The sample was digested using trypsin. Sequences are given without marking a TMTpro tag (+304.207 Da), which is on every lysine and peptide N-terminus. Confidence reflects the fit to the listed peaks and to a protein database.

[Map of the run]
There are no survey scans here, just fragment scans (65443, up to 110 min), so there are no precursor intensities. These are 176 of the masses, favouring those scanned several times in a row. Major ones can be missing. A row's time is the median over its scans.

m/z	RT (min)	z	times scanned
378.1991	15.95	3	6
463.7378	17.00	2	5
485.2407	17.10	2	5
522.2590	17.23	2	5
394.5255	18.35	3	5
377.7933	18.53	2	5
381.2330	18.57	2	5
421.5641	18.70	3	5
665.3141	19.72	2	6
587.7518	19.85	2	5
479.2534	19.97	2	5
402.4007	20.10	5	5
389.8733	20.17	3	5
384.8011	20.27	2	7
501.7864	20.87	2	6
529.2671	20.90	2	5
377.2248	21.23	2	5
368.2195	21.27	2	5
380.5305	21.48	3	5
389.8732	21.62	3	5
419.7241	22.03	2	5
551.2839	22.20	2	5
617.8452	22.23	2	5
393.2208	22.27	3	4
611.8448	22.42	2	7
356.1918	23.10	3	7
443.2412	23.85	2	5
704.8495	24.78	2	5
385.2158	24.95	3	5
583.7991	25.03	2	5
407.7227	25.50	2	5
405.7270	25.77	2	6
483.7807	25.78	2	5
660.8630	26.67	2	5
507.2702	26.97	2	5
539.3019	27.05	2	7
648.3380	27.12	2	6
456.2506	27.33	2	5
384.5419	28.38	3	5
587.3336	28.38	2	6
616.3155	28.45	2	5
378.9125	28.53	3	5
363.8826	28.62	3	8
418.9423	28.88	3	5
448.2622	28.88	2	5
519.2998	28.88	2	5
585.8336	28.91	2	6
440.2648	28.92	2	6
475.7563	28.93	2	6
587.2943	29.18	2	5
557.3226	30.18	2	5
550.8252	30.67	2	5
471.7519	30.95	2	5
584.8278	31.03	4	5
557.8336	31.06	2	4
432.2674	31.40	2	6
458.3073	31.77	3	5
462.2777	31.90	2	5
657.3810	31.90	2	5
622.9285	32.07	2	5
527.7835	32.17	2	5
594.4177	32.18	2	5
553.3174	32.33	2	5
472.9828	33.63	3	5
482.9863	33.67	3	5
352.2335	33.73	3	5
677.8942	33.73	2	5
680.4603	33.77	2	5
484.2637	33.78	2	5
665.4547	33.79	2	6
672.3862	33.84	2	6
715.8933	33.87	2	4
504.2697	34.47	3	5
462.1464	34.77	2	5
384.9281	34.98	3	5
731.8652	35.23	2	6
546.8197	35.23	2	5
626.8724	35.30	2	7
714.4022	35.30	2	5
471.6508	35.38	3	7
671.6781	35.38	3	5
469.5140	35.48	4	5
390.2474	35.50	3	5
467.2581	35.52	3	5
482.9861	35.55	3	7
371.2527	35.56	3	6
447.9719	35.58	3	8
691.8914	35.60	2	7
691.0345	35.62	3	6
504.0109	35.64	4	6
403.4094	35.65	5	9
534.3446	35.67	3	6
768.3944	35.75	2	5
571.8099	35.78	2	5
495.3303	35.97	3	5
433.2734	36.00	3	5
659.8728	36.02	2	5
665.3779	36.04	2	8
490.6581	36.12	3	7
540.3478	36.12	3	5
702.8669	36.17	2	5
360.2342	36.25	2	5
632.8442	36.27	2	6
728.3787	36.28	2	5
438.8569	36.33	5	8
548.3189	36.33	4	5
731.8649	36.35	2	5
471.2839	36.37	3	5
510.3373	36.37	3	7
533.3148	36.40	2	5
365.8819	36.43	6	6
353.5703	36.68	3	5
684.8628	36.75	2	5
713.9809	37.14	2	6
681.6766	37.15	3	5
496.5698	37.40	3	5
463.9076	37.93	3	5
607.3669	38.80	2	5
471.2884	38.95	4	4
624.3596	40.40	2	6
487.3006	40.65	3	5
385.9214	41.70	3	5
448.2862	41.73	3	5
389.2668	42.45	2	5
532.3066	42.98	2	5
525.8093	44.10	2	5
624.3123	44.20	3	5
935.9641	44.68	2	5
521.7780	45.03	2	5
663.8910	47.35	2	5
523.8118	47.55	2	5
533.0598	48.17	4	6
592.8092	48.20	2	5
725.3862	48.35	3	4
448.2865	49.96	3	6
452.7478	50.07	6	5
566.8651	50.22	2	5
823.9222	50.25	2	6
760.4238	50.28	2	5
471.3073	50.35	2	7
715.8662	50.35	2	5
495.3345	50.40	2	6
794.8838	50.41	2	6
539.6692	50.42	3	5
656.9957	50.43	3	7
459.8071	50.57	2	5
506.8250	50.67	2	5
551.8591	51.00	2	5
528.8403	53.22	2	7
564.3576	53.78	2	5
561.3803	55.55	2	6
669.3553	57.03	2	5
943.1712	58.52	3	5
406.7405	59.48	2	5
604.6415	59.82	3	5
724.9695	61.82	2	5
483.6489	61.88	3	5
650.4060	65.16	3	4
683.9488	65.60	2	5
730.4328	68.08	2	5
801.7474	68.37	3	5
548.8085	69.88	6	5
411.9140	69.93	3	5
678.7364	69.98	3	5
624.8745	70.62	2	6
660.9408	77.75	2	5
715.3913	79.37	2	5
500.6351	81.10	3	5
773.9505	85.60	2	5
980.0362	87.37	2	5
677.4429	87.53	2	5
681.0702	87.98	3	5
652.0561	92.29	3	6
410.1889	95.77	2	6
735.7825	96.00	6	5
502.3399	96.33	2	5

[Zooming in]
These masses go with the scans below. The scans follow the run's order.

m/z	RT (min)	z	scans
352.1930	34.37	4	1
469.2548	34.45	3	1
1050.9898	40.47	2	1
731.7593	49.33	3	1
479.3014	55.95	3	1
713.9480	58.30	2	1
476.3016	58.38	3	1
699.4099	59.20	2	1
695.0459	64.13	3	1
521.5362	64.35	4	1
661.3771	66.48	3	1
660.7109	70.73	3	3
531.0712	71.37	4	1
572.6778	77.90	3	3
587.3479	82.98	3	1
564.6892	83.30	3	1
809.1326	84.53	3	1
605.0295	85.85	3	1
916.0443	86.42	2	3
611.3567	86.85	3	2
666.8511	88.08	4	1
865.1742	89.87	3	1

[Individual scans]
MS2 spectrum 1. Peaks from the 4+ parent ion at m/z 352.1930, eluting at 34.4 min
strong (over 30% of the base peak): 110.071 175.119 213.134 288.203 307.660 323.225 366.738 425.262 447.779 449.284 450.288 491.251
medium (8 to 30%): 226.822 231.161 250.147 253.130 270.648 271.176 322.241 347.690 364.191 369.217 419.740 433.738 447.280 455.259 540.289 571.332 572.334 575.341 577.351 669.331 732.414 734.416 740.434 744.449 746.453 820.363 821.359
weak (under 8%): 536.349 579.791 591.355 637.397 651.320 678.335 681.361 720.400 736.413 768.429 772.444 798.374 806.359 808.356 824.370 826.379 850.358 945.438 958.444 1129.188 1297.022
Peptide call: RFEEDHLR [confident]
Assignments: 110.071 (imm(H)), 175.119 (y1), 213.134 (y3²⁺), 231.161 (b1²⁺), 270.648 (y4²⁺), 271.176 (y2-NH3), 288.203 (y2), 347.690 (parent-H2O⁴⁺), 369.217 (b3²⁺), 425.262 (y3), 433.738 (b4²⁺), 491.251 (b5²⁺), 540.289 (y4), 591.355 (b2-NH3), 651.320 (y5-H2O), 669.331 (y5), 720.400 (b3-NH3), 798.374 (y6), 945.438 (y7)

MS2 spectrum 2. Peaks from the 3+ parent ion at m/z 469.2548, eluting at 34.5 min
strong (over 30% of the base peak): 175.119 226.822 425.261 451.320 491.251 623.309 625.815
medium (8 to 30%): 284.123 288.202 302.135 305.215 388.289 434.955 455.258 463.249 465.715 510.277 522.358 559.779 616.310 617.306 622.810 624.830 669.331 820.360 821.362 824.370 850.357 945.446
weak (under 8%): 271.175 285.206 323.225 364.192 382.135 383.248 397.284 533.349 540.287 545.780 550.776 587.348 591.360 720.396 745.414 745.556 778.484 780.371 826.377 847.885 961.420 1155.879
Same neutral mass as scan 1, in a different charge state and at about the same time. Recurring here: scan 1's b5²⁺, y1, y2, y3, y4, y5 and y7.
Peptide call: RFEEDHLR [confident]
Assignments: 175.119 (y1), 271.175 (y2-NH3), 288.202 (y2), 305.215 (intact tag), 382.135 (internal EDH), 425.261 (y3), 463.249 (parent-H2O³⁺), 491.251 (b5²⁺), 540.287 (y4), 550.776 (b6-H2O²⁺), 559.779 (b6²⁺), 591.360 (b2-NH3), 669.331 (y5), 720.396 (b3-NH3), 945.446 (y7)

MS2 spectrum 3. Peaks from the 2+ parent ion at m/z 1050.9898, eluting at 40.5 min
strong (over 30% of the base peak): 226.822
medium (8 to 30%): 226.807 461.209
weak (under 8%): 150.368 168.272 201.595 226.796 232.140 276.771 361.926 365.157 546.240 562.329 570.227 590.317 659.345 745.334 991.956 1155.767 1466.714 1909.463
Peptide call: unassigned

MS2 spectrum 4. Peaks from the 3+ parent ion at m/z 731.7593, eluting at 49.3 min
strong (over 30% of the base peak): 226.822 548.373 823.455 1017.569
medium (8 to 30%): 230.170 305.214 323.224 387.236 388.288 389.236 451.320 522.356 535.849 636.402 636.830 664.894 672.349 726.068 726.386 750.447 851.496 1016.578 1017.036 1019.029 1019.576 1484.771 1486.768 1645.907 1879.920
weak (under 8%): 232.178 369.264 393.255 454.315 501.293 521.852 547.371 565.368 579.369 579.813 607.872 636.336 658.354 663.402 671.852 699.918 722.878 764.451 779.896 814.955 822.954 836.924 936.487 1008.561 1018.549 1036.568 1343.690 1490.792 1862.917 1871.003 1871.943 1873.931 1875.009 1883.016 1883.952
Peptide call: KLGYSGNTTDPK [confident]
Assignments: 305.214 (intact tag), 369.264 (b1²⁺), 451.320 (y1), 454.315 (b3²⁺), 535.849 (b4²⁺), 548.373 (y2), 579.369 (b5²⁺), 607.872 (b6²⁺), 663.402 (y3), 664.894 (b7²⁺), 672.349 (y10²⁺), 764.451 (y4), 814.955 (b10-NH3²⁺), 823.455 (b10²⁺), 1018.549 (y7-H2O), 1036.568 (y7), 1343.690 (y10), 1645.907 (b10)

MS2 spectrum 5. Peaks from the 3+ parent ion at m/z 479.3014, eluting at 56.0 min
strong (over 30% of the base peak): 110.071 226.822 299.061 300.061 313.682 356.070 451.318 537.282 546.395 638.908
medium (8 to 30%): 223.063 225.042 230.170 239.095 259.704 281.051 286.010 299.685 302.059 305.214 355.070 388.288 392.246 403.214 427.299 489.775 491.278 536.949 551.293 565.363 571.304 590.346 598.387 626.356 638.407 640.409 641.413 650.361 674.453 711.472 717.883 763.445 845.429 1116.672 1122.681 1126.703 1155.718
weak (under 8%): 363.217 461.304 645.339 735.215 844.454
Peptide call: SPHVIFK [probable]
Assignments: 110.071 (imm(H)), 305.214 (intact tag), 313.682 (b3²⁺), 363.217 (b4²⁺), 392.246 (b1), 451.318 (y1), 461.304 (a2), 598.387 (y2), 626.356 (b3), 711.472 (y3)

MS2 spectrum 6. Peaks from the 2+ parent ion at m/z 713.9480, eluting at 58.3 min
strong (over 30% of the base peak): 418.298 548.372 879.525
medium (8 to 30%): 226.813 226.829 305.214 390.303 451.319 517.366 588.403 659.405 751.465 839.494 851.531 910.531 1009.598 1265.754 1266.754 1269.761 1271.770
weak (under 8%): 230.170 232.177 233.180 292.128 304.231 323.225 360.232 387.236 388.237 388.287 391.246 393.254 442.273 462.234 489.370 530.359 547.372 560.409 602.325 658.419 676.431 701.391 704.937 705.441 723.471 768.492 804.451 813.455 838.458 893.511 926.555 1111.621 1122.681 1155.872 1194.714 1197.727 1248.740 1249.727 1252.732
Peptide call: IVAYQPK [confident]
Assignments: 292.128 (internal YQ), 305.214 (intact tag), 390.303 (a1), 418.298 (b1), 451.319 (y1), 462.234 (internal VAYQ), 489.370 (a2), 517.366 (b2), 530.359 (y2-H2O), 548.372 (y2), 560.409 (a3), 588.403 (b3), 658.419 (y3-H2O), 659.405 (y3-NH3), 676.431 (y3), 704.937 (parent-H2O²⁺), 705.441 (parent-NH3²⁺), 723.471 (a4), 751.465 (b4), 839.494 (y4), 851.531 (a5), 879.525 (b5), 893.511 (y5-NH3), 910.531 (y5), 1009.598 (y6)

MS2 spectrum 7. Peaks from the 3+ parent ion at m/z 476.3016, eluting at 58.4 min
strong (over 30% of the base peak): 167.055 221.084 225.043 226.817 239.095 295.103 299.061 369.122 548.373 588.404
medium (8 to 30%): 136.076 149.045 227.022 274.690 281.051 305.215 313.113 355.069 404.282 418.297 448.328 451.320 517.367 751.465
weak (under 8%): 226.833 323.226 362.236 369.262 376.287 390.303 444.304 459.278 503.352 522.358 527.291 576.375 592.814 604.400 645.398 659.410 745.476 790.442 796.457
The same neutral mass as scan 6, at another charge and at about the same time. The peaks in common include scan 6's b1, b2, b3, b4, y1 and y2.
Peptide call: IVAYQPK [confident]
Assignments: 136.076 (imm(Y)), 274.690 (y2²⁺), 305.215 (intact tag), 390.303 (a1), 418.297 (b1), 451.320 (y1), 517.367 (b2), 548.373 (y2), 588.404 (b3), 659.410 (y3-NH3), 751.465 (b4)

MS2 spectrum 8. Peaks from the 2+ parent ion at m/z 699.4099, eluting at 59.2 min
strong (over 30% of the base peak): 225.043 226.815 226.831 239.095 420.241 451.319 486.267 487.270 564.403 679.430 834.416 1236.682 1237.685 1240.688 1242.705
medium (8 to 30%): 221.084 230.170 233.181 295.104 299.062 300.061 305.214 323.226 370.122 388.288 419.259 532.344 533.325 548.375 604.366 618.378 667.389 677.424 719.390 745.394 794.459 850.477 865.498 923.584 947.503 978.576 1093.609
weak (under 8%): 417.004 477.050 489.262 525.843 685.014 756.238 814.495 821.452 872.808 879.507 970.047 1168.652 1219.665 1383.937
Peptide call: DIADDIK [confident]
Assignments: 305.214 (intact tag), 420.241 (b1), 451.319 (y1), 533.325 (b2), 564.403 (y2), 604.366 (b3), 679.430 (y3), 719.390 (b4), 794.459 (y4), 834.416 (b5), 865.498 (y5), 947.503 (b6), 978.576 (y6)

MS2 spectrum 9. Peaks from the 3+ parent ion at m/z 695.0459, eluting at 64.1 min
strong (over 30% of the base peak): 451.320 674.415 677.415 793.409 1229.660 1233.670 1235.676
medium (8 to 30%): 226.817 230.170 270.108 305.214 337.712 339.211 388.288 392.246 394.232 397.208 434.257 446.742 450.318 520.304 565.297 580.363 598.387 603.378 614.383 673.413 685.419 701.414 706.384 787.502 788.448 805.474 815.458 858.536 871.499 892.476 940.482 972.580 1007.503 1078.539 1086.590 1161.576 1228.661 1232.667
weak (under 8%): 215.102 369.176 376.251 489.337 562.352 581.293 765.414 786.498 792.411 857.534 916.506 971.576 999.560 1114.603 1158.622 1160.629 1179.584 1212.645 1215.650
Peptide call: EMEVVDATVQPEK [confident]
Assignments: 215.102 (internal VD), 305.214 (intact tag), 339.211 (y3²⁺), 394.232 (y4-H2O²⁺), 434.257 (b1), 451.320 (y1), 562.352 (y2-H2O), 565.297 (b2), 580.363 (y2), 677.415 (y3), 765.414 (a4), 788.448 (y4-NH3), 793.409 (b4), 805.474 (y4), 892.476 (b5), 1007.503 (b6), 1078.539 (b7), 1161.576 (b8-H2O), 1179.584 (b8)

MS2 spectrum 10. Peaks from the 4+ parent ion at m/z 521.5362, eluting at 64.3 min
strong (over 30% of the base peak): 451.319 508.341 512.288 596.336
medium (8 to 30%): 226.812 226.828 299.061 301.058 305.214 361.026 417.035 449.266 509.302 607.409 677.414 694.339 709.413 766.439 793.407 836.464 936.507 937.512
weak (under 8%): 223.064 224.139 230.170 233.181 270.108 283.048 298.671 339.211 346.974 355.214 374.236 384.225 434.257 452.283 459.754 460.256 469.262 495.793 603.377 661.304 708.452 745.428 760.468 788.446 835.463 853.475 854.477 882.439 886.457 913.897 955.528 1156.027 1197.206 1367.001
Same neutral mass as scan 9, at another charge and at about the same time. Recurring here: that scan's b1, b4, y1, y3 and y3²⁺.
Peptide call: EMEVVDATVQPEK [confident]
Assignments: 305.214 (intact tag), 339.211 (y3²⁺), 434.257 (b1), 451.319 (y1), 596.336 (y8²⁺), 677.414 (y3), 694.339 (b3), 788.446 (y4-NH3), 793.407 (b4)
Probable second peptide in the scan: SGFLGSTVGK/3 at m/z 520.98, with 449.266 (b2), 508.341 (y2), 607.409 (y3), 708.452 (y4), 766.439 (b5), 853.475 (b6)

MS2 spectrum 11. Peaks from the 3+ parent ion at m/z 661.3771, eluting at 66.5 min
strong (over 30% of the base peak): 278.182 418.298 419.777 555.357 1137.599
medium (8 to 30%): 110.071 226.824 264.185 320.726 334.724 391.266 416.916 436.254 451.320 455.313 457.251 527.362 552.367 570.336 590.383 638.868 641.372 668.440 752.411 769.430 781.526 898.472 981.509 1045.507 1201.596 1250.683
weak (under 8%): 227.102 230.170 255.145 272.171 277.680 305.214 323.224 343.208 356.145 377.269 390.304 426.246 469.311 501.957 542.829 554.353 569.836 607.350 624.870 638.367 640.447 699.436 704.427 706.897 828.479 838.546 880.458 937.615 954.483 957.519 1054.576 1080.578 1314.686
Peptide call: LHILGVM(ox)EQAINAPR [confident]
Assignments: 110.071 (imm(H)), 255.145 (y2-NH3), 272.171 (y2), 278.182 (b2²⁺), 305.214 (intact tag), 334.724 (b3²⁺), 343.208 (y3), 390.304 (a1), 391.266 (b4²⁺), 418.298 (b1), 419.777 (b5²⁺), 457.251 (y4), 469.311 (b6²⁺), 527.362 (a2), 542.829 (b7²⁺), 555.357 (b2), 570.336 (y5), 607.350 (b8²⁺), 640.447 (a3), 641.372 (y6), 668.440 (b3), 706.897 (b10²⁺), 752.411 (y7-NH3), 769.430 (y7), 781.526 (b4), 838.546 (b5), 880.458 (y8-H2O), 898.472 (y8), 937.615 (b6), 981.509 (y9-CH4SO), 1045.507 (y9), 1080.578 (y10-CH4SO), 1137.599 (y11-CH4SO), 1201.596 (y11), 1250.683 (y12-CH4SO), 1314.686 (y12)

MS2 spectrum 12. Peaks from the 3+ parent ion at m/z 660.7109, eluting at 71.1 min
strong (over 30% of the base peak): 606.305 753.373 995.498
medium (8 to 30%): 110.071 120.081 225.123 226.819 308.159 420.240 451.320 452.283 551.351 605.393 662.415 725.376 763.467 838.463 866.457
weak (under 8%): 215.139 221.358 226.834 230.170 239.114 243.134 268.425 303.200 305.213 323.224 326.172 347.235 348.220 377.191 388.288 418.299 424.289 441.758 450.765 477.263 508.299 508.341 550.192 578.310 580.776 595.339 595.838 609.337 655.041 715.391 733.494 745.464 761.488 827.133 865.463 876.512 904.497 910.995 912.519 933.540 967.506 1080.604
Peptide call: FVPIN(deam)GFHTGPGK [confident]
Assignments: 110.071 (imm(H)), 120.081 (imm(F)), 303.200 (y3²⁺), 305.213 (intact tag), 326.172 (internal PIN(deam)), 424.289 (a1), 441.758 (y6-H2O²⁺), 450.765 (y6²⁺), 451.320 (y1), 452.283 (b1), 477.263 (y11³⁺), 508.341 (y2), 551.351 (b2), 605.393 (y3), 609.337 (b8²⁺), 655.041 (parent-NH3³⁺), 662.415 (y4), 715.391 (y11²⁺), 733.494 (a4), 761.488 (b4), 763.467 (y5), 876.512 (b5), 933.540 (b6), 1080.604 (b7)

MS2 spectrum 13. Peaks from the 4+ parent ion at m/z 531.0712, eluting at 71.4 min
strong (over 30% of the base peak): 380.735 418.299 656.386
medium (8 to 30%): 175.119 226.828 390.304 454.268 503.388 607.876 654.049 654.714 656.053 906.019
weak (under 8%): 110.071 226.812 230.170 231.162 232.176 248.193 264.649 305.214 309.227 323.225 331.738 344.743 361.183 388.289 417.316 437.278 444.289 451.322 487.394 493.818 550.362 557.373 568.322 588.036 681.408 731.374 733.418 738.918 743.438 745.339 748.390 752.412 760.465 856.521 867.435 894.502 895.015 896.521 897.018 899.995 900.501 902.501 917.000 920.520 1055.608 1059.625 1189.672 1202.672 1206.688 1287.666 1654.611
Peptide call: RLADLLLDNKADR [confident]
Assignments: 175.119 (y1), 231.162 (b1²⁺), 305.214 (intact tag), 323.225 (b3²⁺), 361.183 (y3), 380.735 (b4²⁺), 437.278 (b5²⁺), 454.268 (y5²⁺), 493.818 (b6²⁺), 550.362 (b7²⁺), 557.373 (b2-NH3), 568.322 (y7²⁺), 607.876 (b8²⁺), 656.386 (b9-NH3²⁺), 681.408 (y9²⁺), 733.418 (internal DNKA), 738.918 (y10²⁺), 743.438 (b4-NH3), 760.465 (b4), 856.521 (b5-NH3)

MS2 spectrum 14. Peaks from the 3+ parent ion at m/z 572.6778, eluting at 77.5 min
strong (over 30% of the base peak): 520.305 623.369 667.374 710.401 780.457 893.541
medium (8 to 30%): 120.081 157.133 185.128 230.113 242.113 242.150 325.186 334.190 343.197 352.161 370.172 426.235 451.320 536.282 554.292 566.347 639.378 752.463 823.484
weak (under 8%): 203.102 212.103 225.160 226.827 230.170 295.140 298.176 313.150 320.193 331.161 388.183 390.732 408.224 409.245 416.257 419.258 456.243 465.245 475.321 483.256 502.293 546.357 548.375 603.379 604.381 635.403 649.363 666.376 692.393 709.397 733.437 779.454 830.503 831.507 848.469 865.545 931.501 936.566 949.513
Peptide call: NTFLIISGDK [confident]
Assignments: 120.081 (imm(F)), 419.258 (b1), 451.320 (y1), 502.293 (b2-H2O), 520.305 (b2), 566.347 (y2), 623.369 (y3), 639.378 (a3), 649.363 (b3-H2O), 667.374 (b3), 692.393 (y4-H2O), 710.401 (y4), 752.463 (a4), 780.457 (b4), 823.484 (y5), 865.545 (a5), 893.541 (b5), 936.566 (y6)

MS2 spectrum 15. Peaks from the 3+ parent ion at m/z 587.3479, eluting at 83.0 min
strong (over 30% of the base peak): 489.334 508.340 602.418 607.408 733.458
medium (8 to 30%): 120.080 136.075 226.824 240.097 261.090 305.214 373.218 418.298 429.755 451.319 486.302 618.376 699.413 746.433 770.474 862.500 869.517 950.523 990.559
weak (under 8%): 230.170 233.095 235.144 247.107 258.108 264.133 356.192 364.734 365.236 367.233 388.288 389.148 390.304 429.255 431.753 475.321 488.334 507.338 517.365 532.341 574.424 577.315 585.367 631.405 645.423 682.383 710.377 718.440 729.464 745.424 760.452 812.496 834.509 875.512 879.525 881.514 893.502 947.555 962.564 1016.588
Peptide call: LAIMEQYVGK [confident]
Assignments: 136.075 (imm(Y)), 233.095 (internal ME-CO), 240.097 (internal EQ-H2O), 258.108 (internal EQ), 261.090 (internal ME), 305.214 (intact tag), 389.148 (internal MEQ), 390.304 (a1), 418.298 (b1), 451.319 (y1), 489.334 (b2), 508.340 (y2), 574.424 (a3), 602.418 (b3), 607.408 (y3), 733.458 (b4), 770.474 (y4), 834.509 (a5), 862.500 (b5), 962.564 (a6), 990.559 (b6)

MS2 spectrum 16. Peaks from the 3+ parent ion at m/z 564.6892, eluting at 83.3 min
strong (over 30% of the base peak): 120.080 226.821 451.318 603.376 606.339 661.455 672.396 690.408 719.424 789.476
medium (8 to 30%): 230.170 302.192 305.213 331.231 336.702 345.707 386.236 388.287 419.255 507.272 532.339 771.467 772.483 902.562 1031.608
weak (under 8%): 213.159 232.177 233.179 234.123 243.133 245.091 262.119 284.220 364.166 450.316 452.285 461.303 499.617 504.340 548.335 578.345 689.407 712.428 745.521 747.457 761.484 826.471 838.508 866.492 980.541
Peptide call: NIASVLEPLK [confident]
Assignments: 213.159 (internal VL), 243.133 (internal LE), 305.213 (intact tag), 331.231 (y3²⁺), 419.255 (b1), 451.318 (y1), 504.340 (a2), 532.339 (b2), 603.376 (b3), 661.455 (y3), 672.396 (b4-H2O), 690.408 (b4), 761.484 (a5), 771.467 (b5-H2O), 772.483 (y4-H2O), 789.476 (b5), 902.562 (b6), 1031.608 (b7)

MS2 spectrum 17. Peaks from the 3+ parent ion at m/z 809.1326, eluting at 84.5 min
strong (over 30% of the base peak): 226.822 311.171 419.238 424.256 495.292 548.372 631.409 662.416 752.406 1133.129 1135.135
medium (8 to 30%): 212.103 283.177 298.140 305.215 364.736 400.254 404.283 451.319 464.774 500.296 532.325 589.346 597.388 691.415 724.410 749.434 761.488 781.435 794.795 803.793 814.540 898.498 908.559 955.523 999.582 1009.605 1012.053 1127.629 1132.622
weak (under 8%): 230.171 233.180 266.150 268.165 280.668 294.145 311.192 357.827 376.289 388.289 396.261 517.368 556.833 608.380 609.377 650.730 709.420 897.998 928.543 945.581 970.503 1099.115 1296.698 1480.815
Peptide call: VINPAEAIVNLNLAEQTRR [probable]
Assignments: 280.668 (y4²⁺), 305.215 (intact tag), 376.289 (a1), 404.283 (b1), 517.368 (b2), 631.409 (b3), 749.434 (y13²⁺), 897.998 (y16²⁺), 898.498 (y16²⁺ 13C), 928.543 (b6), 970.503 (y8-NH3), 999.582 (b7), 1296.698 (y11-NH3), 1480.815 (y13-NH3)

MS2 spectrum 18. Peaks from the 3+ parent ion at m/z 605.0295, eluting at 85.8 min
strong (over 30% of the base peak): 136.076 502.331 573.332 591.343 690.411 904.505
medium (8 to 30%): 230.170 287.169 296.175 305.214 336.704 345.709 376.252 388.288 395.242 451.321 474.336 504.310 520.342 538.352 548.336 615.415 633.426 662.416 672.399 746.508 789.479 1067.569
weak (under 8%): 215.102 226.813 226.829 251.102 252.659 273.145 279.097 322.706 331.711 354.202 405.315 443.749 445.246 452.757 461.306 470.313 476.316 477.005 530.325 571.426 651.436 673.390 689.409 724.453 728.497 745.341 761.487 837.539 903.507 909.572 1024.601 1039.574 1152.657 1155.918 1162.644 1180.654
Peptide call: AQSVVDYLIS(-h2o)K [likely]
Assignments: 136.076 (imm(Y)), 215.102 (internal VD), 251.102 (internal DY-CO), 279.097 (internal DY), 305.214 (intact tag), 376.252 (b1), 451.321 (y1), 476.316 (a2), 502.331 (y2-H2O), 504.310 (b2), 520.342 (y2), 573.332 (b3-H2O), 591.343 (b3), 615.415 (y3-H2O), 633.426 (y3), 662.416 (a4), 672.399 (b4-H2O), 673.390 (b4-NH3), 690.411 (b4), 728.497 (y4-H2O), 746.508 (y4), 761.487 (a5), 789.479 (b5), 904.505 (b6), 909.572 (y5), 1024.601 (y6), 1039.574 (a7), 1067.569 (b7), 1152.657 (a8), 1162.644 (b8-H2O), 1180.654 (b8)

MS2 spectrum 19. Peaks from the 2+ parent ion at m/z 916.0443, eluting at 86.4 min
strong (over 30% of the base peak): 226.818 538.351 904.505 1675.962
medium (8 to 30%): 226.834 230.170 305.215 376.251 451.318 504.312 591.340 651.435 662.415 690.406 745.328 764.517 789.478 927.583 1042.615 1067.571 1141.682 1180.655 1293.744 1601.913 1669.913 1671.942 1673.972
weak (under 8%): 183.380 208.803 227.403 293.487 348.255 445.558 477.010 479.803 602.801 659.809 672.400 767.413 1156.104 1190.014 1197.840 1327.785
Peptide call: AQSVVDYLISK [confident]
Assignments: 305.215 (intact tag), 348.255 (a1), 376.251 (b1), 451.318 (y1), 504.312 (b2), 538.351 (y2), 591.340 (b3), 651.435 (y3), 662.415 (a4), 672.400 (b4-H2O), 690.406 (b4), 764.517 (y4), 789.478 (b5), 904.505 (b6), 927.583 (y5), 1042.615 (y6), 1067.571 (b7), 1141.682 (y7), 1180.655 (b8), 1293.744 (b9), 1327.785 (y9)

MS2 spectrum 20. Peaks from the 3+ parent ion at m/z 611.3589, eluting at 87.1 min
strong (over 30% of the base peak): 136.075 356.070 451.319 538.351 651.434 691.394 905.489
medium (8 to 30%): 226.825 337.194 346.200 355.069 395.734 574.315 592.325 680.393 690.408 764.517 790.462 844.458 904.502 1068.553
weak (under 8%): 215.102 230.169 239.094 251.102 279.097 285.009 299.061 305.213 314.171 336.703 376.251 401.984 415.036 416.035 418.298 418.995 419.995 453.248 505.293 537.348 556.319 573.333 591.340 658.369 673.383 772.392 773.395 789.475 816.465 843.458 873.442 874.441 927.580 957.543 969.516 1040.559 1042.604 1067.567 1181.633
Against scan 19, this peptide measures about 0.98 Da heavier. Shared peaks include scan 19's b1, y1, y2, y3, y4, y5 and y6. Moved by the same mass: that scan's b2 to 505.293, b3 to 592.325, b4 to 691.394, b5 to 790.462, b6 to 905.489.
Peptide call: AQ(deam)SVVDYLISK [confident]
Assignments: 136.075 (imm(Y)), 215.102 (internal VD), 251.102 (internal DY-CO), 279.097 (internal DY), 305.213 (intact tag), 314.171 (internal VVD), 376.251 (b1), 451.319 (y1), 505.293 (b2), 538.351 (y2), 574.315 (b3-H2O), 592.325 (b3), 651.434 (y3), 673.383 (b4-H2O), 691.394 (b4), 764.517 (y4), 790.462 (b5), 905.489 (b6), 927.580 (y5), 1040.559 (a7), 1042.604 (y6), 1068.553 (b7), 1181.633 (b8)

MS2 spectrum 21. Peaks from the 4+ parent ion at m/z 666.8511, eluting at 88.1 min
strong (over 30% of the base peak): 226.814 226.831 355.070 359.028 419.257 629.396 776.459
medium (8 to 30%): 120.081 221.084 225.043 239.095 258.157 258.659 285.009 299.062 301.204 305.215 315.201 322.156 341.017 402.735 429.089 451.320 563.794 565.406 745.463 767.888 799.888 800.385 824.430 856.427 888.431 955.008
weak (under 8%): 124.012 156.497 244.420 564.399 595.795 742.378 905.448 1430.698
Peptide call: NPLFLLDEIDKM(ox)SSDM(ox)R [probable]
Assignments: 120.081 (imm(F)), 258.157 (y2-CH4SO), 305.215 (intact tag), 322.156 (y2), 419.257 (b1), 563.794 (y7-CH4SO²⁺), 595.795 (y7²⁺), 629.396 (b3), 776.459 (b4), 856.427 (y12-CH4SO²⁺), 888.431 (y12²⁺)

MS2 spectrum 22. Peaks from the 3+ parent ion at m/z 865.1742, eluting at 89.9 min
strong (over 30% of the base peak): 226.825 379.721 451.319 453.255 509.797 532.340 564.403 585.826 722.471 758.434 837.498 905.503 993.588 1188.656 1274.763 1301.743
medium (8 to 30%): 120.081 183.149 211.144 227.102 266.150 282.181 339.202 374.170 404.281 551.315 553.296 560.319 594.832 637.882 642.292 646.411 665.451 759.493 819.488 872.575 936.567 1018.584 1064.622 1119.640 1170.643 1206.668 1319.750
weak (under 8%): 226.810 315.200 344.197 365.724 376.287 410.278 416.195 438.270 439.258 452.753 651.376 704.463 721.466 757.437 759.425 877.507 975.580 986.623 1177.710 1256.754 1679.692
Peptide call: VQPEFLTSLPIAGVDGTLK [confident]
Assignments: 120.081 (imm(F)), 183.149 (internal LP-CO), 211.144 (internal LP), 227.102 (internal PE), 282.181 (internal PIA), 339.202 (internal PIAG), 374.170 (internal PEF), 376.287 (a1), 404.281 (b1), 438.270 (internal PIAGV), 451.319 (y1), 532.340 (b2), 553.296 (internal PIAGVD), 564.403 (y2), 637.882 (y10²⁺), 665.451 (y3), 704.463 (y4-H2O), 722.471 (y4), 758.434 (b4), 819.488 (y5-H2O), 837.498 (y5), 877.507 (a5), 905.503 (b5), 936.567 (y6), 975.580 (y7-H2O), 993.588 (y7), 1018.584 (b6), 1064.622 (y8), 1119.640 (b7), 1177.710 (y9), 1188.656 (b8-H2O), 1206.668 (b8), 1256.754 (y10-H2O), 1274.763 (y10), 1301.743 (b9-H2O), 1319.750 (b9)

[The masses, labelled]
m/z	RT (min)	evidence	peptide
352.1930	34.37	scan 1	RFEEDHLR
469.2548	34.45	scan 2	RFEEDHLR
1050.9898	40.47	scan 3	unlabelled
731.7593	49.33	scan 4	KLGYSGNTTDPK
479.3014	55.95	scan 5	SPHVIFK
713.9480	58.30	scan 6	IVAYQPK
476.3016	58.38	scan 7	IVAYQPK
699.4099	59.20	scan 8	DIADDIK
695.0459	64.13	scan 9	EMEVVDATVQPEK
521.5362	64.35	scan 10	EMEVVDATVQPEK
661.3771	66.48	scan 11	LHILGVM(ox)EQAINAPR
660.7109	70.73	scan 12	FVPIN(deam)GFHTGPGK
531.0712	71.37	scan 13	RLADLLLDNKADR
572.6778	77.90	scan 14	NTFLIISGDK
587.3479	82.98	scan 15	LAIMEQYVGK
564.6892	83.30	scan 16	NIASVLEPLK
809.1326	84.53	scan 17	VINPAEAIVNLNLAEQTRR
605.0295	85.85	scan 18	AQSVVDYLIS(-h2o)K (uncertain)
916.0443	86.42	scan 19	AQSVVDYLISK
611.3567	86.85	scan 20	AQ(deam)SVVDYLISK
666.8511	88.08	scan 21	NPLFLLDEIDKM(ox)SSDM(ox)R
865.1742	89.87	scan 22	VQPEFLTSLPIAGVDGTLK